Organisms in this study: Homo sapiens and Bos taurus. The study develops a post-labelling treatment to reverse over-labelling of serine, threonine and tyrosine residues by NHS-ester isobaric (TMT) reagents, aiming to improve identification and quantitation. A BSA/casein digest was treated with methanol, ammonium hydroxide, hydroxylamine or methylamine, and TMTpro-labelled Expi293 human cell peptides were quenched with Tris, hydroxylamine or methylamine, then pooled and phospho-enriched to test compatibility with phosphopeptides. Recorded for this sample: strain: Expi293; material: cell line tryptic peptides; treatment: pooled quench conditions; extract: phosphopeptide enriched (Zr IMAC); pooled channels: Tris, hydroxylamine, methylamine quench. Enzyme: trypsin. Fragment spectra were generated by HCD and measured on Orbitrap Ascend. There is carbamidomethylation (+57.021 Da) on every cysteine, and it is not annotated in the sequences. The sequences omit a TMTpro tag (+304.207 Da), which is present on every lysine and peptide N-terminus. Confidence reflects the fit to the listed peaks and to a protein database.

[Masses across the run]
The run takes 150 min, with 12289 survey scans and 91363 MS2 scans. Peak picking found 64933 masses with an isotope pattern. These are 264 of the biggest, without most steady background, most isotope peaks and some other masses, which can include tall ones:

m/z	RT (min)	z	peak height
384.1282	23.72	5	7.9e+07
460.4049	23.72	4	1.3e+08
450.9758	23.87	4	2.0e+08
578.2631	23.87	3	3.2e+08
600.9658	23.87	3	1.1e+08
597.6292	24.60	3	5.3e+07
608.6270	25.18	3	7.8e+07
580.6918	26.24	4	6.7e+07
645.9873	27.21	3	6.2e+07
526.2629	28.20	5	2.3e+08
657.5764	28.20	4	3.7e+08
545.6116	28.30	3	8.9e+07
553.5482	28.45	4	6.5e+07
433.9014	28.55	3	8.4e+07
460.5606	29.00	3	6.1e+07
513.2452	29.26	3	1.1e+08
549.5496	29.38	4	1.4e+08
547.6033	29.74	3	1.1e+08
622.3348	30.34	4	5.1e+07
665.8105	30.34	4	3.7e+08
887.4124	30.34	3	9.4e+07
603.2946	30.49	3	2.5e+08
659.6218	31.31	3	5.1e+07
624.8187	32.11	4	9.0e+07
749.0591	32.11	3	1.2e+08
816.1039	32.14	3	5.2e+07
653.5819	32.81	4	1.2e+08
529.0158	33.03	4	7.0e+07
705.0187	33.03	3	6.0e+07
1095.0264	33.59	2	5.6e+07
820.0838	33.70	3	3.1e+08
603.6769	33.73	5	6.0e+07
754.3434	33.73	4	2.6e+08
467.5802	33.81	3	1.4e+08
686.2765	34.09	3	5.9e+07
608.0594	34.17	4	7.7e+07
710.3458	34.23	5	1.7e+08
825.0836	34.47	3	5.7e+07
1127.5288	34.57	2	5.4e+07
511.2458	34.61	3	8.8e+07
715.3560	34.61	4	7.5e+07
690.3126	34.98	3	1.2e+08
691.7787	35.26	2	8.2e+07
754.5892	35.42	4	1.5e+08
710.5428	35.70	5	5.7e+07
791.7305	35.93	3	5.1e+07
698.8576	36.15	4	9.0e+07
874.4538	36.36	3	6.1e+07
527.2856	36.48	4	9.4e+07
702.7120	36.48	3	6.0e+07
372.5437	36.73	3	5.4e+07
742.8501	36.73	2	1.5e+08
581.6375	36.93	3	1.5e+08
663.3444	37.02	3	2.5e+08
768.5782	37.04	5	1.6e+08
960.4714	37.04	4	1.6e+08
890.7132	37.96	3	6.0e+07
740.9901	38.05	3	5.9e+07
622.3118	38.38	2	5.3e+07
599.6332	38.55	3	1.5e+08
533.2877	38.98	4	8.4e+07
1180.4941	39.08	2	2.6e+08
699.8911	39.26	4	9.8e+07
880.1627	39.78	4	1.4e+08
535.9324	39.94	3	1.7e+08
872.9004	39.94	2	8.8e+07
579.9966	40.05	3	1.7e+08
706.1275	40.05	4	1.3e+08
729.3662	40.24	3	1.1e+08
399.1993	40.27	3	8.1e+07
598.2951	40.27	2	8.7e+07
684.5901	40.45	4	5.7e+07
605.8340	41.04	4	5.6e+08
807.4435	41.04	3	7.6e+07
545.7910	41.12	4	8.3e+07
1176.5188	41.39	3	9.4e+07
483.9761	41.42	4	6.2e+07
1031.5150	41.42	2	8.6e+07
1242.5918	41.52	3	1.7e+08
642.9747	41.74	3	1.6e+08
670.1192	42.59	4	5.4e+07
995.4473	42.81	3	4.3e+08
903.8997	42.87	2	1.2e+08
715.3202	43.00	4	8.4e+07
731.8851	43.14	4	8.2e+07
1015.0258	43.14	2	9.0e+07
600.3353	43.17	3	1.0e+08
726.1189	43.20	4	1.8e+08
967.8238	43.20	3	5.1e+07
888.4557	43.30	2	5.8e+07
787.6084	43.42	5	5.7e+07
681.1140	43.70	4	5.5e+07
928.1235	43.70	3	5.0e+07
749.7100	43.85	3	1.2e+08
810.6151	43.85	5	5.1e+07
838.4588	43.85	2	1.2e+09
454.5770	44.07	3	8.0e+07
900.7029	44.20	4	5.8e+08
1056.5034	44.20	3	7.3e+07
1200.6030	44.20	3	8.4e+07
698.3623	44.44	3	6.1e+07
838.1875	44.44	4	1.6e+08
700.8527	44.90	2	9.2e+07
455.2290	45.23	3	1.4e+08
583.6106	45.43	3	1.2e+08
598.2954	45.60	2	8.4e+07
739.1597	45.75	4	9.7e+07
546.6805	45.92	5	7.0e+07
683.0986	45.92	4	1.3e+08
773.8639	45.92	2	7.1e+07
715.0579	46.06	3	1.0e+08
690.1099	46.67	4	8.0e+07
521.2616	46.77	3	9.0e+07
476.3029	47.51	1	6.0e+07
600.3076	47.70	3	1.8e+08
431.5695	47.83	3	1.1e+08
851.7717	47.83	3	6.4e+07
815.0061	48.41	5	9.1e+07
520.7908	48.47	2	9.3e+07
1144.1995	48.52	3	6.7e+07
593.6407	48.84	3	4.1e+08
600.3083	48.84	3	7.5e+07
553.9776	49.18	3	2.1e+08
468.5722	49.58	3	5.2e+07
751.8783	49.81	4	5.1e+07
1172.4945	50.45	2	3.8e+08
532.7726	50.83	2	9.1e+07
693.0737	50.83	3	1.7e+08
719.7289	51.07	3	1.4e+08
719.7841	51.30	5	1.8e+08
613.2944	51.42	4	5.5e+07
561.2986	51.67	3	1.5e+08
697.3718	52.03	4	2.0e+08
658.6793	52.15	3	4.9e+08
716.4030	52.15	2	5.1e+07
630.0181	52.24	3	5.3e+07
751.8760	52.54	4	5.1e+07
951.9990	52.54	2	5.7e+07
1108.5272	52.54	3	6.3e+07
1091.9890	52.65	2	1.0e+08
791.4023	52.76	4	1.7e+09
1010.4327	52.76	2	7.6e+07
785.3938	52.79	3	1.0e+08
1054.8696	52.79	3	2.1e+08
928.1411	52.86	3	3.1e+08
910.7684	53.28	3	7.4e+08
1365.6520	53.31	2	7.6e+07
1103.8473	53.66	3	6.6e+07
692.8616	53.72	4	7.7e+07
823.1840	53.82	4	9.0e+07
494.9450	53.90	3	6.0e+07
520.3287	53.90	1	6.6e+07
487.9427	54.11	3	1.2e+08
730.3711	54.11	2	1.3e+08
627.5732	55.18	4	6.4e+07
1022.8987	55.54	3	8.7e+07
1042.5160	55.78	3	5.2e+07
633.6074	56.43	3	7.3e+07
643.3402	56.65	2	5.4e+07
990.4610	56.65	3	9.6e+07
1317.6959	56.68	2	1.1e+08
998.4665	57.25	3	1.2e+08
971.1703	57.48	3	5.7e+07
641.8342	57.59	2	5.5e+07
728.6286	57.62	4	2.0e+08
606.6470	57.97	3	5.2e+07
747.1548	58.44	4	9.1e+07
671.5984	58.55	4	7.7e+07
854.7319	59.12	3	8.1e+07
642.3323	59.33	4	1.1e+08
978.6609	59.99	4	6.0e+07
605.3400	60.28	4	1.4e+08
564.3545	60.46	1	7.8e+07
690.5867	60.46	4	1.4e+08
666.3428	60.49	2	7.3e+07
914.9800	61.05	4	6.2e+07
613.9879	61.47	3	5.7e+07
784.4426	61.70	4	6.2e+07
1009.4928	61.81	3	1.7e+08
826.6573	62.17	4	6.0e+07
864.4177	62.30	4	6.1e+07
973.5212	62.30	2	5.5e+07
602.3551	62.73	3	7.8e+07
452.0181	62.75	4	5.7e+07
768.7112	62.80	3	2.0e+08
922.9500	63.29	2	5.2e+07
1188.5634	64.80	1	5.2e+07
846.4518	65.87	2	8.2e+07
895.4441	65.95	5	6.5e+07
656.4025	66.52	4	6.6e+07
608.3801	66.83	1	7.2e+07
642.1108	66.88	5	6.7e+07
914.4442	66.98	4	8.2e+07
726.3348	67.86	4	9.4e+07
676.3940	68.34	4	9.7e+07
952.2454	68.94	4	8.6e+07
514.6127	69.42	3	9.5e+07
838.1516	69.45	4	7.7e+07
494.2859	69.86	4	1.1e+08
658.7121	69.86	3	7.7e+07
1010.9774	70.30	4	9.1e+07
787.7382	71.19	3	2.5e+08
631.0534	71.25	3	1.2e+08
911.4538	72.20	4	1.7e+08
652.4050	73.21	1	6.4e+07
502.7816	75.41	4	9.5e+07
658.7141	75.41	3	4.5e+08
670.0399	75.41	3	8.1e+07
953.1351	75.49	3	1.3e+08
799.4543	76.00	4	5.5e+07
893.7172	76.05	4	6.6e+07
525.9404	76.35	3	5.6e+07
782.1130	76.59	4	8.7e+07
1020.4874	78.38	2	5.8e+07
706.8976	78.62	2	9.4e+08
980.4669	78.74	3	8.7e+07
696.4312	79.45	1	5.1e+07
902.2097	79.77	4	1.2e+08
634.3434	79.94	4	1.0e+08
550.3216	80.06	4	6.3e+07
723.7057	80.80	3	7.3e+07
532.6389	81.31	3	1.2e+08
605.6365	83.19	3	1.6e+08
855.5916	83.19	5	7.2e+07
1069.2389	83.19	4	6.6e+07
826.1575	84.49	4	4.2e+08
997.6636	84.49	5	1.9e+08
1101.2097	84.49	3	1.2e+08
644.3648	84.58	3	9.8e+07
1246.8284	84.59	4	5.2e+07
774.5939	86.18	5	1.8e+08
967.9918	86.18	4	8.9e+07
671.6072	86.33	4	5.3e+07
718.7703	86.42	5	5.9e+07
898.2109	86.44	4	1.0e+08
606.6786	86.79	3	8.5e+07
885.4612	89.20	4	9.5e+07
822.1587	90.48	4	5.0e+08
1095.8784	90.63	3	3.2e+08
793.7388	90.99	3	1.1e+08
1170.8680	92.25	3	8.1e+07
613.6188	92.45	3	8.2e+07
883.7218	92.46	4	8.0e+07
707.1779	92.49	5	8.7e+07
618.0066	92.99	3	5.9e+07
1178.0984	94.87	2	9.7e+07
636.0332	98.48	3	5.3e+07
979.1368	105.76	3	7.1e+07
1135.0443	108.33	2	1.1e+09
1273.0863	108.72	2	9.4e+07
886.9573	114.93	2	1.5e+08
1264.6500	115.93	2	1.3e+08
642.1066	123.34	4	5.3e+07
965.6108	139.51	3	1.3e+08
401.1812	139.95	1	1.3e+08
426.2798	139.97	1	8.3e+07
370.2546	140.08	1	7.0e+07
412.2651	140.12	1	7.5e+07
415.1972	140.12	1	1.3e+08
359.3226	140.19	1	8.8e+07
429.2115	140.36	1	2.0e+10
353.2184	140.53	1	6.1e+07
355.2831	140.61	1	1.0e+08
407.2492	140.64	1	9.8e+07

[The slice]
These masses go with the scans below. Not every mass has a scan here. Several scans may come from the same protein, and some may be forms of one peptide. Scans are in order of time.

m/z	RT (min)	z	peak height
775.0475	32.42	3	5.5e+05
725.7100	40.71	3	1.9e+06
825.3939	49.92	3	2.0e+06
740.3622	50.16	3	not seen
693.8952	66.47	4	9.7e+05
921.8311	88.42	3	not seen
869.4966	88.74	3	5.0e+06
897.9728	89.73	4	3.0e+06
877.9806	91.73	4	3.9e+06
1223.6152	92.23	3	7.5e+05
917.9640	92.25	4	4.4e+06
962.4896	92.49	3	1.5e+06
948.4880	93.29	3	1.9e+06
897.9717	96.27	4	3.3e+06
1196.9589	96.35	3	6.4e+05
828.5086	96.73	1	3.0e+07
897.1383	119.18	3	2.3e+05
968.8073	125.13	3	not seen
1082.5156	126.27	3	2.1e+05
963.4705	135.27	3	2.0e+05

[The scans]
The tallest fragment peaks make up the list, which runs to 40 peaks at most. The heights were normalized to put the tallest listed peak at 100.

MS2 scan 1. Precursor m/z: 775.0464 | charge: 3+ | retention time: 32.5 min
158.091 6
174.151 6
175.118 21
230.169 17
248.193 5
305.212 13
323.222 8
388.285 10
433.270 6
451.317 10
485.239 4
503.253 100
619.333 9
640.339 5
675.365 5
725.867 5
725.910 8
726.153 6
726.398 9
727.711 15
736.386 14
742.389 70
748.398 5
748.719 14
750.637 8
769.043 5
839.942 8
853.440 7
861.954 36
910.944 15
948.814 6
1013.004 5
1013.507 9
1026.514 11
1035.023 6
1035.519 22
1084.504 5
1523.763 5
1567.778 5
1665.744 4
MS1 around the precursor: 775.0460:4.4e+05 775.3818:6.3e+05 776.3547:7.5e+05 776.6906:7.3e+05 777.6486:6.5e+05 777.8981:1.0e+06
Peak identities:
m/z 175.118: y1
m/z 503.253: y5
m/z 675.365: y10^2
m/z 433.270: b1
m/z 619.333: b3
m/z 910.944: b11^2
m/z 158.091: y1-17
m/z 485.239: y5-18
m/z 861.954: b11-98^2
m/z 742.389: parent-98^3
m/z 769.043: parent-18^3
m/z 305.212: whole tag
Suggested sequence: QADS(ph)TSIGKEDPGSSR
Chance of being right: 0.40
Competing matches: QADSTS(ph)IGKEDPGSSR 0.35; QADST(ph)SIGKEDPGSSR 0.15
The doubt is over which residue is modified.
Protein: G protein-regulated inducer of neurite outgrowth 1 (GPRIN1, Q7Z2K8)

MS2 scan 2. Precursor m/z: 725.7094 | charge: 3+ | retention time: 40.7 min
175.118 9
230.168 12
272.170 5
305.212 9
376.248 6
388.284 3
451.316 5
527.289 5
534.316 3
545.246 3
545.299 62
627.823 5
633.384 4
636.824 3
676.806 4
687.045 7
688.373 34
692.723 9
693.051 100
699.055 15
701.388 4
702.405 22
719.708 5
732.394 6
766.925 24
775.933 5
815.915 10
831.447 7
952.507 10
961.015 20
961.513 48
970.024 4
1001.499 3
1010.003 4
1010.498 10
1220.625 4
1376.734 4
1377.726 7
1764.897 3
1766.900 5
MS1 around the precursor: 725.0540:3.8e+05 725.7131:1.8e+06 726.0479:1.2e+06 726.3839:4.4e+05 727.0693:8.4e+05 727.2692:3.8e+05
Peak identities:
m/z 175.118: y1
m/z 545.299: y5
m/z 688.373: y10^2
m/z 376.248: b1
m/z 534.316: b3
m/z 633.384: b4
m/z 815.915: b10^2
m/z 527.289: y5-18
m/z 702.405: b5-98
m/z 766.925: b10-98^2
m/z 693.051: parent-98^3
m/z 719.708: parent-18^3
m/z 831.447: PGKED internal
m/z 305.212: whole tag
Suggested sequence: AGTVS(ph)PGKEDPVSSR
Chance of being right: 0.90
Protein: G protein-regulated inducer of neurite outgrowth 1 (GPRIN1, Q7Z2K8)

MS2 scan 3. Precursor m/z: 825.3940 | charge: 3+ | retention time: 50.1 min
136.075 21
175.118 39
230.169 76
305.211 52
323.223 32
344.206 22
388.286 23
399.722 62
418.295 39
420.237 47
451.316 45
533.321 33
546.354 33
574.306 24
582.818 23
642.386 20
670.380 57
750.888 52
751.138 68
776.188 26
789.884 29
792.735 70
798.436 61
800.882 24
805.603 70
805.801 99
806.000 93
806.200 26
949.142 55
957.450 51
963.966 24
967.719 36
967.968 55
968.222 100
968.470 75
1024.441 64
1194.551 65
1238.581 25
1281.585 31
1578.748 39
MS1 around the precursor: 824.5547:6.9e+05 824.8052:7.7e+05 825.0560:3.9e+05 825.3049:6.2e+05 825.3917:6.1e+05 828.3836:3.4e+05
Peak identities:
m/z 175.118: y1
m/z 957.450: y8
m/z 420.237: b1
m/z 533.321: b2
m/z 670.380: b3
m/z 798.436: b4
m/z 399.722: b4^2
m/z 1194.551: y11-98
m/z 1281.585: y12-98
m/z 1578.748: y15-98
m/z 789.884: y15-98^2
m/z 582.818: b8-18^2
m/z 642.386: a3
m/z 792.735: parent-98^3
m/z 305.211: whole tag
Suggested sequence: DLHQPSLSPAS(ph)PHSQGFER
Chance of being right: 0.60
Competing matches: DLHQPSLS(ph)PASPHSQGFER 0.25
The doubt is over which residue is modified.
Protein: Oxysterol-binding protein-related protein 8 (OSBPL8, Q9BZF1)

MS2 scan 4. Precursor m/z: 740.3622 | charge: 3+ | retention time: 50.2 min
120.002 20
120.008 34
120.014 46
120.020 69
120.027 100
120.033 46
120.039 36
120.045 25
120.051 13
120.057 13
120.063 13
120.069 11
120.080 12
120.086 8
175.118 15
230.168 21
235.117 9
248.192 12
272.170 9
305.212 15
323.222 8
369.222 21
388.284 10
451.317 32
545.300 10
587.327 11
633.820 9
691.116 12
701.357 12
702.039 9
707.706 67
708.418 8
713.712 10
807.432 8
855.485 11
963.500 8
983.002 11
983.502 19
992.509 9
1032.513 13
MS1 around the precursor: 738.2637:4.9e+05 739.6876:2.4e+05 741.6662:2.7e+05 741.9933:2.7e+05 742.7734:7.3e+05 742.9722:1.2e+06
Peak identities:
m/z 451.317: y1
m/z 708.418: y3
m/z 855.485: y4
m/z 545.300: y6^2
m/z 963.500: b7
m/z 701.357: y9-98^2
m/z 1032.513: b8-98
m/z 633.820: b10-98^2
m/z 707.706: parent-98^3
m/z 120.080: imm(F)
m/z 305.212: whole tag
Suggested sequence: GALSSQDS(ph)PHFQEK
Chance of being right: 0.85
Protein: Zinc finger protein 286A (ZNF286A, Q9HBT8)

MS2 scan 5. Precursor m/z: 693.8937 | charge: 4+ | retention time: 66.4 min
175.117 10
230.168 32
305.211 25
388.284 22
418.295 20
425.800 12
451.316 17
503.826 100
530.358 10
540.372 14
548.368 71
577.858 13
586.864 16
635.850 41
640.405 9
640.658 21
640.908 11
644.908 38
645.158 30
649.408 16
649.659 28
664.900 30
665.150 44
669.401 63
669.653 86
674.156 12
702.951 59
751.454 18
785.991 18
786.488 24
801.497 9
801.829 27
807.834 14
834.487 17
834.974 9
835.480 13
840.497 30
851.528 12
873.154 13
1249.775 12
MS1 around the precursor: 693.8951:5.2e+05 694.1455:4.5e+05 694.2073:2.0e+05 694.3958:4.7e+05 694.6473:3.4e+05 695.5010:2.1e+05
Peak identities:
m/z 451.316: y1
m/z 548.368: y2
m/z 540.372: y4^2
m/z 702.951: y7^2
m/z 834.974: y9^2
m/z 418.295: b1
m/z 425.800: b2^2
m/z 530.358: y2-18
m/z 785.991: y9-98^2
m/z 503.826: b4-98^2
m/z 635.850: b6-98^2
m/z 669.401: parent-98^4
m/z 305.211: whole tag
m/z 669.653: parent-98^4 iso1
m/z 786.488: y9-98^2 iso1
m/z 835.480: y9^2 iso1
Suggested sequence: IKSS(ph)PS(ph)PEVVKPK
Chance of being right: 0.95
Protein: Probable JmjC domain-containing histone demethylation protein 2C (JMJD1C, Q15652)

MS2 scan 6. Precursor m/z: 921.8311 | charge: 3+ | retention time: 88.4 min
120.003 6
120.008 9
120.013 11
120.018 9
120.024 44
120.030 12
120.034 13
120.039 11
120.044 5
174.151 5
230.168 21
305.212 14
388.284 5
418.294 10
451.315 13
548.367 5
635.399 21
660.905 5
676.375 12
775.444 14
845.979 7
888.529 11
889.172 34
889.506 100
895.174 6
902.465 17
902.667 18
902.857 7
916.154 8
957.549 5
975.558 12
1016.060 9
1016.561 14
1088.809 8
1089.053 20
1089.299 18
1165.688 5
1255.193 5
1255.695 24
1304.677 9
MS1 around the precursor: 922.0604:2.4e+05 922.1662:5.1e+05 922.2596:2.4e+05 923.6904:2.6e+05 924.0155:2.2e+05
Peak identities:
m/z 451.315: y1
m/z 635.399: y3
m/z 418.294: b1
m/z 676.375: b3
m/z 775.444: b4
m/z 888.529: b5
m/z 975.558: b6
m/z 660.905: y7-98^2
m/z 845.979: y11-98^2
m/z 957.549: b6-18
m/z 1016.060: b14-98^2
m/z 889.172: parent-98^3
m/z 916.154: parent-17^3
m/z 305.212: whole tag
m/z 889.506: parent-98^3 iso1
m/z 1016.561: b14-98^2 iso1
Suggested sequence: IEEVLSPEGSPSKS(ph)PSK
Chance of being right: 0.75
Competing matches: IEEVLSPEGSPS(ph)KSPSK 0.20
The doubt is over which residue is modified.
Protein: Gamma-adducin (ADD3, Q9UEY8)

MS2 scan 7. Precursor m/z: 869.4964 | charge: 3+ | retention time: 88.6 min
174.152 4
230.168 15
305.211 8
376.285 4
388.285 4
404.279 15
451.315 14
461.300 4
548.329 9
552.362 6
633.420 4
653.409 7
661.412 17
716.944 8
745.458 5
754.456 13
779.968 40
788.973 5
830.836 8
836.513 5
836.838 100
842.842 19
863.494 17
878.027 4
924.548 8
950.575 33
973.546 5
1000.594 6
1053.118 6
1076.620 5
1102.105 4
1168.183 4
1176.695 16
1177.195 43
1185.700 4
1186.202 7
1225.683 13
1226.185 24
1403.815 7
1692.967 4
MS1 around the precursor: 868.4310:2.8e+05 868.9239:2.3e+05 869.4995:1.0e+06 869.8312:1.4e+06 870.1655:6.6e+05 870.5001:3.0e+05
Peak identities:
m/z 451.315: y1
m/z 552.362: y2
m/z 653.409: y3
m/z 754.456: y4
m/z 950.575: y6
m/z 973.546: y12^2
m/z 1102.105: y15^2
m/z 404.279: b1
m/z 461.300: b2
m/z 548.329: b3
m/z 661.412: b4
m/z 1000.594: b7
m/z 716.944: b8^2
m/z 745.458: b9^2
m/z 1076.620: y8-98
m/z 924.548: y12-98^2
m/z 1053.118: y15-98^2
m/z 779.968: b10-98^2
m/z 878.027: b12-98^2
m/z 376.285: a1
m/z 633.420: a4
m/z 836.838: parent-98^3
m/z 863.494: parent-18^3
m/z 305.211: whole tag
Suggested sequence: VGSLPLEKGS(ph)PVTTTK
Chance of being right: 0.99
Protein: G protein-regulated inducer of neurite outgrowth 1 (GPRIN1, Q7Z2K8)

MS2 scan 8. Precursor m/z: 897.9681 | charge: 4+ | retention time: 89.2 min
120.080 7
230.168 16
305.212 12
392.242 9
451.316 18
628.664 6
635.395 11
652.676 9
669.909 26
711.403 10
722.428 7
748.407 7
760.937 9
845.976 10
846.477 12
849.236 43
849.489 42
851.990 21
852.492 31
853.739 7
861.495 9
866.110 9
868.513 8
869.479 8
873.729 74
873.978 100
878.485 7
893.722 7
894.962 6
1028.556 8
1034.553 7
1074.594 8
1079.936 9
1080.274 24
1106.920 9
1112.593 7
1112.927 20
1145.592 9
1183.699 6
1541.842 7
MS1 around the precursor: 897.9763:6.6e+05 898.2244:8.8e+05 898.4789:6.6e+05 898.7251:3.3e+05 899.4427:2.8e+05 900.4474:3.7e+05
Peak identities:
m/z 451.316: y1
m/z 635.395: y3
m/z 722.428: y4
m/z 669.909: y7^2
m/z 894.962: y11^2
m/z 392.242: b1
m/z 711.403: b7^2
m/z 760.937: b8^2
m/z 845.976: y11-98^2
m/z 851.990: b10-98^2
m/z 893.722: parent-17^4
m/z 305.212: whole tag
m/z 846.477: y11-98^2 iso1
m/z 852.492: b10-98^2 iso1
Suggested sequence: SPEKIEEVLS(ph)PEGS(ph)PSKSPSK
Chance of being right: 0.90
Protein: Gamma-adducin (ADD3, Q9UEY8)

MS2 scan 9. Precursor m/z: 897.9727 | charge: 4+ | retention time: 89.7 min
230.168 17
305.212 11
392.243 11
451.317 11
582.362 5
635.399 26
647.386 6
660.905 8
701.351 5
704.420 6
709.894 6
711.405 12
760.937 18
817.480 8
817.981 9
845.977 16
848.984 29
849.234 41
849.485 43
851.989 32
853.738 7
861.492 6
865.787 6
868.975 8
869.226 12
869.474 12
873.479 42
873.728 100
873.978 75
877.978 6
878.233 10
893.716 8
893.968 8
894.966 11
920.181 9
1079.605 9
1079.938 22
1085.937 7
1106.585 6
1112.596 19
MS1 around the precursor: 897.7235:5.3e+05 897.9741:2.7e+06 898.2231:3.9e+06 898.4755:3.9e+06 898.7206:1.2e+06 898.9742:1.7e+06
The same precursor as scan 8. A modification may sit on another residue here, which would move the fragments between the two sites. Shared peaks include that scan's b1, b7^2, b8^2, y1, y3 and y11^2.
Peak identities:
m/z 451.317: y1
m/z 635.399: y3
m/z 709.894: y7^2
m/z 894.966: y11^2
m/z 392.243: b1
m/z 582.362: b5^2
m/z 711.405: b7^2
m/z 760.937: b8^2
m/z 817.480: b9^2
m/z 704.420: y4-98
m/z 660.905: y7-98^2
m/z 845.977: y11-98^2
m/z 851.989: b10-98^2
m/z 873.479: parent-98^4
m/z 893.716: parent-17^4
m/z 305.212: whole tag
m/z 817.981: b9^2 iso1
m/z 873.728: parent-98^4 iso1
m/z 873.978: parent-98^4 iso2
m/z 893.968: parent-17^4 iso1
Suggested sequence: SPEKIEEVLS(ph)PEGSPSKS(ph)PSK
Chance of being right: 0.90
Protein: Gamma-adducin (ADD3, Q9UEY8)

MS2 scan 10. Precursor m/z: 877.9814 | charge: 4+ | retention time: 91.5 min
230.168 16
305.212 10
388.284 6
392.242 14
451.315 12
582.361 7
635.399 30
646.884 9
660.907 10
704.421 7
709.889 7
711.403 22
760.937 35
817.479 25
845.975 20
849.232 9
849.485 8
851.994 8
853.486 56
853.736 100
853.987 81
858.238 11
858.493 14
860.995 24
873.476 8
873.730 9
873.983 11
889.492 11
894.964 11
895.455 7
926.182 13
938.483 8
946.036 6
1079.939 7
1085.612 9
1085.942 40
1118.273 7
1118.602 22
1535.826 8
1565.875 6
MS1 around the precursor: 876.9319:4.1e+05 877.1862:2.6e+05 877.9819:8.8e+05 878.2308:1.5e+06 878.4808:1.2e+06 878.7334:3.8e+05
Relative to scan 8, this peptide measures about 79.95 Da lighter. The peaks in common include that scan's b1, b7^2, b8^2, y1, y3 and y11^2.
Peak identities:
m/z 451.315: y1
m/z 635.399: y3
m/z 709.889: y7^2
m/z 894.964: y11^2
m/z 938.483: y12^2
m/z 392.242: b1
m/z 582.361: b5^2
m/z 646.884: b6^2
m/z 711.403: b7^2
m/z 760.937: b8^2
m/z 817.479: b9^2
m/z 860.995: b10^2
m/z 704.421: y4-98
m/z 660.907: y7-98^2
m/z 845.975: y11-98^2
m/z 889.492: y12-98^2
m/z 946.036: y13-98^2
m/z 851.994: b10-18^2
m/z 853.486: parent-98^4
m/z 873.476: parent-18^4
m/z 873.730: parent-17^4
m/z 305.212: whole tag
m/z 853.736: parent-98^4 iso1
m/z 853.987: parent-98^4 iso2
m/z 873.983: parent-17^4 iso1
Suggested sequence: SPEKIEEVLSPEGSPSKS(ph)PSK
Chance of being right: 0.90
Competing matches: SPEKIEEVLSPEGSPS(ph)KSPSK 0.05
The doubt is over which residue is modified.
Protein: Gamma-adducin (ADD3, Q9UEY8)

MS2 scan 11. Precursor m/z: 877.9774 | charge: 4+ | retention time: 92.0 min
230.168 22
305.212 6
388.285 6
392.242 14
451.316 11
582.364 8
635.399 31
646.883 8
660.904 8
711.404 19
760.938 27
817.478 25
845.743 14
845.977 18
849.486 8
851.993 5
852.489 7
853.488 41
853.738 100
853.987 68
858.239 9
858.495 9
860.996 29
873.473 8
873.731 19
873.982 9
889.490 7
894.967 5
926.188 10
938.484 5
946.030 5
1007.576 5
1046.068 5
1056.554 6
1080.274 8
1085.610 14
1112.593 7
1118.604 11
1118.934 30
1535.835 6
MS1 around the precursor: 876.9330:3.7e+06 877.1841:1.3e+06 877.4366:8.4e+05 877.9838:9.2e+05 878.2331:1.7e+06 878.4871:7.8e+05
Same precursor as scan 10 and at about the same time. Shared peaks include scan 10's b7^2, b8^2, b9^2, b10^2, y1, y3, y11^2 and y12^2.
Peak identities:
m/z 451.316: y1
m/z 635.399: y3
m/z 894.967: y11^2
m/z 938.484: y12^2
m/z 392.242: b1
m/z 582.364: b5^2
m/z 646.883: b6^2
m/z 711.404: b7^2
m/z 760.938: b8^2
m/z 817.478: b9^2
m/z 860.996: b10^2
m/z 1046.068: b14^2
m/z 660.904: y7-98^2
m/z 845.977: y11-98^2
m/z 889.490: y12-98^2
m/z 946.030: y13-98^2
m/z 851.993: b10-18^2
m/z 852.489: b10-17^2
m/z 853.488: parent-98^4
m/z 873.473: parent-18^4
m/z 873.731: parent-17^4
m/z 305.212: whole tag
m/z 853.738: parent-98^4 iso1
m/z 853.987: parent-98^4 iso2
m/z 873.982: parent-17^4 iso1
Suggested sequence: SPEKIEEVLSPEGSPSKS(ph)PSK
Chance of being right: 0.85
Competing matches: SPEKIEEVLSPEGSPS(ph)KSPSK 0.15
The doubt is over which residue is modified.
Protein: Gamma-adducin (ADD3, Q9UEY8)

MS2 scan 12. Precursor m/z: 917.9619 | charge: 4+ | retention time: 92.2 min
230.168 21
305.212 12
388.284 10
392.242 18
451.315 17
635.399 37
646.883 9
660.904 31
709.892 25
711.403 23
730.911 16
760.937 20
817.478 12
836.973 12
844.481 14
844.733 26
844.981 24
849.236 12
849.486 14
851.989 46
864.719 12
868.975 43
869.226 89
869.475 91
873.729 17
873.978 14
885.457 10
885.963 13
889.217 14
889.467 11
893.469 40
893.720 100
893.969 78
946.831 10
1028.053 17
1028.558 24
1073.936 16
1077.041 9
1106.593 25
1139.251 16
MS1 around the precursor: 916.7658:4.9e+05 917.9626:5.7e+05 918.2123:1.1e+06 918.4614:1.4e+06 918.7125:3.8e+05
Against scan 9, the neutral mass is about 79.96 Da heavier. Shared peaks include scan 9's b1, b7^2, b8^2, b9^2, y1, y3 and y7^2.
Peak identities:
m/z 451.315: y1
m/z 635.399: y3
m/z 709.892: y7^2
m/z 392.242: b1
m/z 646.883: b6^2
m/z 711.403: b7^2
m/z 760.937: b8^2
m/z 817.478: b9^2
m/z 660.904: y7-98^2
m/z 885.963: y11-98^2
m/z 851.989: b10-98^2
m/z 1077.041: b14-98^2
m/z 893.469: parent-98^4
m/z 305.212: whole tag
m/z 893.720: parent-98^4 iso1
m/z 893.969: parent-98^4 iso2
Suggested sequence: SPEKIEEVLS(ph)PEGS(ph)PSKS(ph)PSK
Chance of being right: 0.80
Competing matches: SPEKIEEVLS(ph)PEGS(ph)PS(ph)KSPSK 0.10
The doubt is over which residue is modified.
Protein: Gamma-adducin (ADD3, Q9UEY8)

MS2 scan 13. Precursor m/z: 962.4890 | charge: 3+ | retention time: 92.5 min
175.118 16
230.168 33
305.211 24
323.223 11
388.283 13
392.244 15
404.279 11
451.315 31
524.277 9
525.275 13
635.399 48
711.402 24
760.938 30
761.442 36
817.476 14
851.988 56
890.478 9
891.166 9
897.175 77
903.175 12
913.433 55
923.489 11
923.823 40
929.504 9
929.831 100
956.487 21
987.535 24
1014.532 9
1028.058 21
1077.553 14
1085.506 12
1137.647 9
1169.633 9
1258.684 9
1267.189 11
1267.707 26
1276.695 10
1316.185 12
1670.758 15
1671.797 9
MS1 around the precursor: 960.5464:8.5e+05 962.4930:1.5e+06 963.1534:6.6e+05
Relative to scan 11, the neutral mass is about 623.44 Da lighter. Shared peaks include that scan's b1, b7^2, b8^2, b9^2, y1 and y3.
Peak identities:
m/z 451.315: y1
m/z 635.399: y3
m/z 1085.506: y7
m/z 392.244: b1
m/z 711.402: b7^2
m/z 760.938: b8^2
m/z 817.476: b9^2
m/z 761.442: y5-98
m/z 890.478: y6-98
m/z 987.535: y7-98
m/z 851.988: b10-98^2
m/z 929.831: parent-98^3
m/z 956.487: parent-18^3
m/z 305.211: whole tag
Suggested sequence: SPEKIEEVLS(ph)PEGS(ph)PSK
Chance of being right: 0.99
Protein: Gamma-adducin (ADD3, Q9UEY8)

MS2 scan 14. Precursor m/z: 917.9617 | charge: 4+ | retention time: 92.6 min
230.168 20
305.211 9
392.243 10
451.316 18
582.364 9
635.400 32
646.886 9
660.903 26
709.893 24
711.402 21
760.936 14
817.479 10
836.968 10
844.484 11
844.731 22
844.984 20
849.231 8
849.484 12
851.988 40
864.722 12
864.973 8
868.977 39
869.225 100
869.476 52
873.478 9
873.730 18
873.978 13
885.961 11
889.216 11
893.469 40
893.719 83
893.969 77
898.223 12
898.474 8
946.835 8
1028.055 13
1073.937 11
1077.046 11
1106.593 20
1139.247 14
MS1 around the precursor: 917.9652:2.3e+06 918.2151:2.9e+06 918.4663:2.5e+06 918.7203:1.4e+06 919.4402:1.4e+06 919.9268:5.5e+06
Relative to scan 9, the neutral mass is about 79.96 Da heavier. The peaks in common include scan 9's b1, b5^2, b7^2, b8^2, b9^2, y1, y3 and y7^2.
Peak identities:
m/z 451.316: y1
m/z 635.400: y3
m/z 709.893: y7^2
m/z 873.730: y17^3
m/z 392.243: b1
m/z 582.364: b5^2
m/z 646.886: b6^2
m/z 711.402: b7^2
m/z 760.936: b8^2
m/z 817.479: b9^2
m/z 660.903: y7-98^2
m/z 885.961: y11-98^2
m/z 851.988: b10-98^2
m/z 1077.046: b14-98^2
m/z 893.469: parent-98^4
m/z 305.211: whole tag
m/z 893.719: parent-98^4 iso1
m/z 893.969: parent-98^4 iso2
Suggested sequence: SPEKIEEVLS(ph)PEGS(ph)PSKS(ph)PSK
Chance of being right: 0.85
Competing matches: SPEKIEEVLS(ph)PEGS(ph)PS(ph)KSPSK 0.10
The doubt is over which residue is modified.
Protein: Gamma-adducin (ADD3, Q9UEY8)

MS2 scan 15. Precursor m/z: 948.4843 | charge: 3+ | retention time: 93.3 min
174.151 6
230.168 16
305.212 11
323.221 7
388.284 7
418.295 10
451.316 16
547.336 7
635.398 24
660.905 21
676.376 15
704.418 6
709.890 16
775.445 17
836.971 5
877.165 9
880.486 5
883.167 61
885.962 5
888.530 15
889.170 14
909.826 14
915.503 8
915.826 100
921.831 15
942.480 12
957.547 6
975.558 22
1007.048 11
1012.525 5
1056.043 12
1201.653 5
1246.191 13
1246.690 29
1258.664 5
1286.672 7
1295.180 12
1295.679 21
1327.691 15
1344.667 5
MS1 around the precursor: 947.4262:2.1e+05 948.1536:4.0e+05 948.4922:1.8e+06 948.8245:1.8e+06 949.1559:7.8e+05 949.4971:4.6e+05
Compared with scan 10, this peptide measures about 665.47 Da lighter. Recurring here: that scan's y1, y3 and y7^2.
Peak identities:
m/z 451.316: y1
m/z 635.398: y3
m/z 709.890: y7^2
m/z 418.295: b1
m/z 547.336: b2
m/z 676.376: b3
m/z 775.445: b4
m/z 888.530: b5
m/z 975.558: b6
m/z 1201.653: b8
m/z 1258.664: b9
m/z 704.418: y4-98
m/z 660.905: y7-98^2
m/z 885.962: y11-98^2
m/z 957.547: b6-18
m/z 1327.691: b10-98
m/z 1012.525: b13-18^2
m/z 1056.043: b14-98^2
m/z 915.826: parent-98^3
m/z 942.480: parent-18^3
m/z 305.212: whole tag
Suggested sequence: IEEVLSPEGS(ph)PSKS(ph)PSK
Chance of being right: 0.75
Competing matches: IEEVLSPEGS(ph)PS(ph)KSPSK 0.20
The doubt is over which residue is modified.
Protein: Gamma-adducin (ADD3, Q9UEY8)

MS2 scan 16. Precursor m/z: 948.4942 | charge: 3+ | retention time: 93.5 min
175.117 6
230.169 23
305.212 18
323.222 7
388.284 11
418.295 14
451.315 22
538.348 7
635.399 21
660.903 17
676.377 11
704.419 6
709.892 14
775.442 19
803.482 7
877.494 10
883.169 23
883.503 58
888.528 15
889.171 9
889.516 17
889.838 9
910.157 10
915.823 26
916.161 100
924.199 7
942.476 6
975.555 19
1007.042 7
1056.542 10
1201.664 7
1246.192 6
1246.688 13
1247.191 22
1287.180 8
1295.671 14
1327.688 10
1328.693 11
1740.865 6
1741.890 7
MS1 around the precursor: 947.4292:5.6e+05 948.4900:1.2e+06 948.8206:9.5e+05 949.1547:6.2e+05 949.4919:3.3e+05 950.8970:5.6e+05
Relative to scan 10, this peptide measures about 665.44 Da lighter. Recurring here: scan 10's y1, y3 and y7^2.
Peak identities:
m/z 451.315: y1
m/z 538.348: y2
m/z 635.399: y3
m/z 709.892: y7^2
m/z 418.295: b1
m/z 676.377: b3
m/z 775.442: b4
m/z 888.528: b5
m/z 975.555: b6
m/z 1201.664: b8
m/z 704.419: y4-98
m/z 660.903: y7-98^2
m/z 1327.688: b10-98
m/z 915.823: parent-98^3
m/z 942.476: parent-18^3
m/z 305.212: whole tag
m/z 1328.693: b10-98 iso1
Suggested sequence: IEEVLSPEGS(ph)PSKS(ph)PSK
Chance of being right: 0.85
Competing matches: IEEVLSPEGS(ph)PS(ph)KSPSK 0.10
The doubt is over which residue is modified.
Protein: Gamma-adducin (ADD3, Q9UEY8)

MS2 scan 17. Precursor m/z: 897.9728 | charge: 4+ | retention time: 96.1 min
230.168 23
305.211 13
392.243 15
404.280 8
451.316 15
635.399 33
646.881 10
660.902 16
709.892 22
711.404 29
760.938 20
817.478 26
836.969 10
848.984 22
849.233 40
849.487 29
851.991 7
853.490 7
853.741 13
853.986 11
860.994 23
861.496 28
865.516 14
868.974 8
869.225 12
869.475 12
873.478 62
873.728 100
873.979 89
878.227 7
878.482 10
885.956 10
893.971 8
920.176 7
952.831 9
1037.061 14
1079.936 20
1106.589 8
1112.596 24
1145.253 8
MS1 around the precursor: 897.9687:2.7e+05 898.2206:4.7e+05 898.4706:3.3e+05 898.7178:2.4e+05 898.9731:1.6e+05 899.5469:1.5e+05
Same precursor as scan 9, but 6 min later. A modification may sit on another residue here, which would move the fragments between the two sites. Recurring here: that scan's b1, b7^2, b8^2, b9^2, y1, y3 and y7^2.
Peak identities:
m/z 451.316: y1
m/z 635.399: y3
m/z 709.892: y7^2
m/z 392.243: b1
m/z 646.881: b6^2
m/z 711.404: b7^2
m/z 760.938: b8^2
m/z 817.478: b9^2
m/z 860.994: b10^2
m/z 660.902: y7-98^2
m/z 885.956: y11-98^2
m/z 851.991: b10-18^2
m/z 1037.061: b14-98^2
m/z 873.478: parent-98^4
m/z 305.211: whole tag
m/z 861.496: b10^2 iso1
m/z 873.728: parent-98^4 iso1
m/z 873.979: parent-98^4 iso2
Suggested sequence: SPEKIEEVLSPEGS(ph)PSKS(ph)PSK
Chance of being right: 0.75
Competing matches: SPEKIEEVLSPEGS(ph)PS(ph)KSPSK 0.10
The doubt is over which residue is modified.
Protein: Gamma-adducin (ADD3, Q9UEY8)

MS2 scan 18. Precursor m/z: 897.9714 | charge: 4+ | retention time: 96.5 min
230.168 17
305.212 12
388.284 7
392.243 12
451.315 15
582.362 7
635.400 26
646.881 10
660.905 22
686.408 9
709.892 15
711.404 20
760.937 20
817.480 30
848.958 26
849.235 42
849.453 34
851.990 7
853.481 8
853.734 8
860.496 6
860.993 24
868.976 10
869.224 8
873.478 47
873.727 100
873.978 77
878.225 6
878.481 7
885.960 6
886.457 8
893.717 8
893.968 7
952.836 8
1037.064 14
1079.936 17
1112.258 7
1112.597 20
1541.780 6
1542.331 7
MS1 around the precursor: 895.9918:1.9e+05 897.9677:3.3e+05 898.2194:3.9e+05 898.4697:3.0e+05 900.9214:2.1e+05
Same precursor as scan 9, but 7 min later. A modification may sit on another residue here, which would move the fragments between the two sites. The peaks in common include scan 9's b1, b5^2, b7^2, b8^2, b9^2, y1, y3 and y7^2.
Peak identities:
m/z 451.315: y1
m/z 635.400: y3
m/z 709.892: y7^2
m/z 392.243: b1
m/z 582.362: b5^2
m/z 646.881: b6^2
m/z 711.404: b7^2
m/z 760.937: b8^2
m/z 817.480: b9^2
m/z 860.993: b10^2
m/z 660.905: y7-98^2
m/z 885.960: y11-98^2
m/z 1541.780: y19-18^2
m/z 851.990: b10-18^2
m/z 1037.064: b14-98^2
m/z 873.478: parent-98^4
m/z 893.717: parent-17^4
m/z 305.212: whole tag
m/z 873.727: parent-98^4 iso1
m/z 873.978: parent-98^4 iso2
m/z 886.457: y11-98^2 iso1
m/z 893.968: parent-17^4 iso1
Suggested sequence: SPEKIEEVLSPEGS(ph)PSKS(ph)PSK
Chance of being right: 0.85
Competing matches: SPEKIEEVLSPEGS(ph)PS(ph)KSPSK 0.10
The doubt is over which residue is modified.
Protein: Gamma-adducin (ADD3, Q9UEY8)

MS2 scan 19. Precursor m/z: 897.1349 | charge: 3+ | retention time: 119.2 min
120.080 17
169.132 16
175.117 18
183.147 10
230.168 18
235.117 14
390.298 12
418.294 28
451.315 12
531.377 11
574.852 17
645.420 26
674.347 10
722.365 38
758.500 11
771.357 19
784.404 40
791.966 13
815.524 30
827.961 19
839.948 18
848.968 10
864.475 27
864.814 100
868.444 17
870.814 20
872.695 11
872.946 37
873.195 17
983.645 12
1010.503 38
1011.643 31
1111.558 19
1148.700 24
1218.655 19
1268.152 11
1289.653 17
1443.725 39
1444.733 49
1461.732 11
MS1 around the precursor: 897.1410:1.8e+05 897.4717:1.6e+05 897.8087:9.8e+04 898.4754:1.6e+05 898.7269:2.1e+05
Peak identities:
m/z 175.117: y1
m/z 784.404: y7
m/z 1010.503: y9
m/z 771.357: y14^2
m/z 418.294: b1
m/z 531.377: b2
m/z 645.420: b3
m/z 758.500: b4
m/z 815.524: b5
m/z 1011.643: b7
m/z 1148.700: b8
m/z 574.852: b8^2
m/z 1289.653: y12-98
m/z 1443.725: y14-98
m/z 722.365: y14-98^2
m/z 390.298: a1
m/z 983.645: a7
m/z 864.475: parent-98^3
m/z 235.117: HP internal
m/z 1444.733: y14-98 iso1
Suggested sequence: IINLGPVHPGPLS(ph)PEPQPMGVR
Chance of being right: 0.99
Protein: Type 1 phosphatidylinositol 4,5-bisphosphate 4-phosphatase (PIP4P1, Q86T03)

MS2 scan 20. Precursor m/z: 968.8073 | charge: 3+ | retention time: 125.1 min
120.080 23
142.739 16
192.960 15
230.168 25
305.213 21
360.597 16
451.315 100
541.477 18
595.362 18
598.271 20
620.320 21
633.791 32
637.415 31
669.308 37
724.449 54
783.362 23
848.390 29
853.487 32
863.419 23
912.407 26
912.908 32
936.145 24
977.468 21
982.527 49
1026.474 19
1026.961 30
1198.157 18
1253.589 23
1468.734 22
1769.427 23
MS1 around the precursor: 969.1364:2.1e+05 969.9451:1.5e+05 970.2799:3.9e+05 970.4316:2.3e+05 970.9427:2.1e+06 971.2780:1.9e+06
Peak identities:
m/z 451.315: y1
m/z 637.415: y3
m/z 724.449: y4
m/z 853.487: y5
m/z 982.527: y6
m/z 1468.734: y10
m/z 598.271: b7^2
m/z 633.791: b8^2
m/z 669.308: b9^2
m/z 783.362: b11^2
m/z 912.407: b13^2
m/z 1026.474: b15^2
m/z 620.320: b9-98^2
m/z 863.419: b13-98^2
m/z 977.468: b15-98^2
m/z 936.145: parent-98^3
m/z 305.213: whole tag
m/z 912.908: b13^2 iso1
Suggested sequence: RGSM(ox)S(ph)YLAAVEEEVEESSVK
Chance of being right: 0.50
Competing matches: RGS(ph)M(ox)SYLAAVEEEVEESSVK 0.45
The doubt is over which residue is modified.
Protein: Nesprin-2 (SYNE2, Q8WXH0)

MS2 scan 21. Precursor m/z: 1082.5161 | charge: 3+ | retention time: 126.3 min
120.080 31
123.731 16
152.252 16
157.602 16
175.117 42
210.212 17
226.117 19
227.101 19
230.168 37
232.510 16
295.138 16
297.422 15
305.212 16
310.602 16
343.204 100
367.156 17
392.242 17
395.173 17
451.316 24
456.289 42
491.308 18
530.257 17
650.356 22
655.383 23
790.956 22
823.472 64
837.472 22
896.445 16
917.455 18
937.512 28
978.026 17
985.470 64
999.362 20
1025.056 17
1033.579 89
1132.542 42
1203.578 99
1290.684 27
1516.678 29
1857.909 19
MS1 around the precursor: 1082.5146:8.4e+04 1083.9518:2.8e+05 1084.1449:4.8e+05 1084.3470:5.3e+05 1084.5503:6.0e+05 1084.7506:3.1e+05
Peak identities:
m/z 175.117: y1
m/z 343.204: y3
m/z 456.289: y4
m/z 655.383: y6
m/z 823.472: y8
m/z 937.512: y9
m/z 1290.684: y12
m/z 392.242: b1
m/z 491.308: b2
m/z 985.470: b6
m/z 1132.542: b7
m/z 1203.578: b8
m/z 226.117: PQ internal
m/z 120.080: imm(F)
m/z 305.212: whole tag
Suggested sequence: SVTDYDFAPFLNNS(ph)PQQNPAAQIPAR
Chance of being right: 0.60
Competing matches: SVTDYDFAPFLNNS(ph)PQQNPAAQLPAR 0.25
Mass alone cannot separate the I and L versions.
Protein: Unconventional myosin-VI (MYO6, Q9UM54)

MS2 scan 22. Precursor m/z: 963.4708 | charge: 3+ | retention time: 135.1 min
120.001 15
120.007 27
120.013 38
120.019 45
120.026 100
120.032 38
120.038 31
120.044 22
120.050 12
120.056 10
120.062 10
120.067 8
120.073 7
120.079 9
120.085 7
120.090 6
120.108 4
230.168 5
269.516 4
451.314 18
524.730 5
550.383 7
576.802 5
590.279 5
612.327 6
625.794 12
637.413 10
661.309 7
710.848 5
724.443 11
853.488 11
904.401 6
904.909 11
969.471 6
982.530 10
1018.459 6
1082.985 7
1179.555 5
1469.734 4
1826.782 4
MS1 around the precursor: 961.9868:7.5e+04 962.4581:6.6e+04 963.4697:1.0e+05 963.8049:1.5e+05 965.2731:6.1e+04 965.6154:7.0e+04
Peak identities:
m/z 451.314: y1
m/z 550.383: y2
m/z 637.413: y3
m/z 724.443: y4
m/z 853.488: y5
m/z 982.530: y6
m/z 1179.555: b7
m/z 590.279: b7^2
m/z 625.794: b8^2
m/z 661.309: b9^2
m/z 710.848: b10^2
m/z 904.401: b13^2
m/z 1018.459: b15^2
m/z 1082.985: b16^2
m/z 524.730: b6-18^2
m/z 576.802: b8-98^2
m/z 612.327: b9-98^2
m/z 969.471: b15-98^2
m/z 904.909: b13^2 iso1
Suggested sequence: RGSMS(ph)YLAAVEEEVEESSVK
Chance of being right: 0.65
Competing matches: RGS(ph)MSYLAAVEEEVEESSVK 0.25; RGSMSY(ph)LAAVEEEVEESSVK 0.05
The doubt is over which residue is modified.
Protein: Nesprin-2 (SYNE2, Q8WXH0)

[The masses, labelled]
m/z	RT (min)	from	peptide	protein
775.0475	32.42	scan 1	QADS(ph)TSIGKEDPGSSR (site uncertain)	GPRIN1
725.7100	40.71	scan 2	AGTVS(ph)PGKEDPVSSR	GPRIN1
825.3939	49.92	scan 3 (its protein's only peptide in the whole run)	DLHQPSLSPAS(ph)PHSQGFER (site uncertain)	OSBPL8 (rests on one peptide)
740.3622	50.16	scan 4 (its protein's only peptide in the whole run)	GALSSQDS(ph)PHFQEK	ZNF286A (rests on one peptide)
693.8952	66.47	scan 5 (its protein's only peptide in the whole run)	IKSS(ph)PS(ph)PEVVKPK	JMJD1C (rests on one peptide)
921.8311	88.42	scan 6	IEEVLSPEGSPSKS(ph)PSK (site uncertain)	ADD3
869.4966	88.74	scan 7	VGSLPLEKGS(ph)PVTTTK	GPRIN1
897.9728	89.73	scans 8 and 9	SPEKIEEVLS(ph)PEGSPSKS(ph)PSK	ADD3
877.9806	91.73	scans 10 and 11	SPEKIEEVLSPEGSPSKS(ph)PSK (site uncertain)	ADD3
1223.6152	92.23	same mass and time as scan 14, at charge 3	SPEKIEEVLS(ph)PEGS(ph)PSKS(ph)PSK (site uncertain)	ADD3
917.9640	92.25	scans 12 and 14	SPEKIEEVLS(ph)PEGS(ph)PSKS(ph)PSK (site uncertain)	ADD3
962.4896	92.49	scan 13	SPEKIEEVLS(ph)PEGS(ph)PSK	ADD3
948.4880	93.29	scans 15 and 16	IEEVLSPEGS(ph)PSKS(ph)PSK (site uncertain)	ADD3
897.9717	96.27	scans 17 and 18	SPEKIEEVLSPEGS(ph)PSKS(ph)PSK (site uncertain)	ADD3
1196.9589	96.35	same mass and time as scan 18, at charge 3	SPEKIEEVLSPEGS(ph)PSKS(ph)PSK (site uncertain)	ADD3
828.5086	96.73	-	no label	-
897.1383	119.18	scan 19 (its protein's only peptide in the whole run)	IINLGPVHPGPLS(ph)PEPQPMGVR	PIP4P1 (rests on one peptide)
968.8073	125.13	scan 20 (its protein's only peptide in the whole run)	RGSM(ox)S(ph)YLAAVEEEVEESSVK (site uncertain)	SYNE2 (rests on one peptide)
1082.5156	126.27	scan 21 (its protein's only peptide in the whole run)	SVTDYDFAPFLNNS(ph)PQQNPAAQIPAR (I or L uncertain)	MYO6 (rests on one peptide)
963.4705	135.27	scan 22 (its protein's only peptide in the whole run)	RGSMS(ph)YLAAVEEEVEESSVK (site uncertain)	SYNE2 (rests on one peptide)

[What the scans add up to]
- Scans 1, 2 and 7: 3 peptides of G protein-regulated inducer of neurite outgrowth 1 (GPRIN1, Q7Z2K8). These scans cover residues 160-175, 448-462 and 606-621 of its 1008 residues.
- Scans 6, 8, 9, 10, 11, 12, 13, 14, 15, 16, 17 and 18: 3 peptides of Gamma-adducin (ADD3, Q9UEY8). These scans cover residues 664-684 of its 706 residues.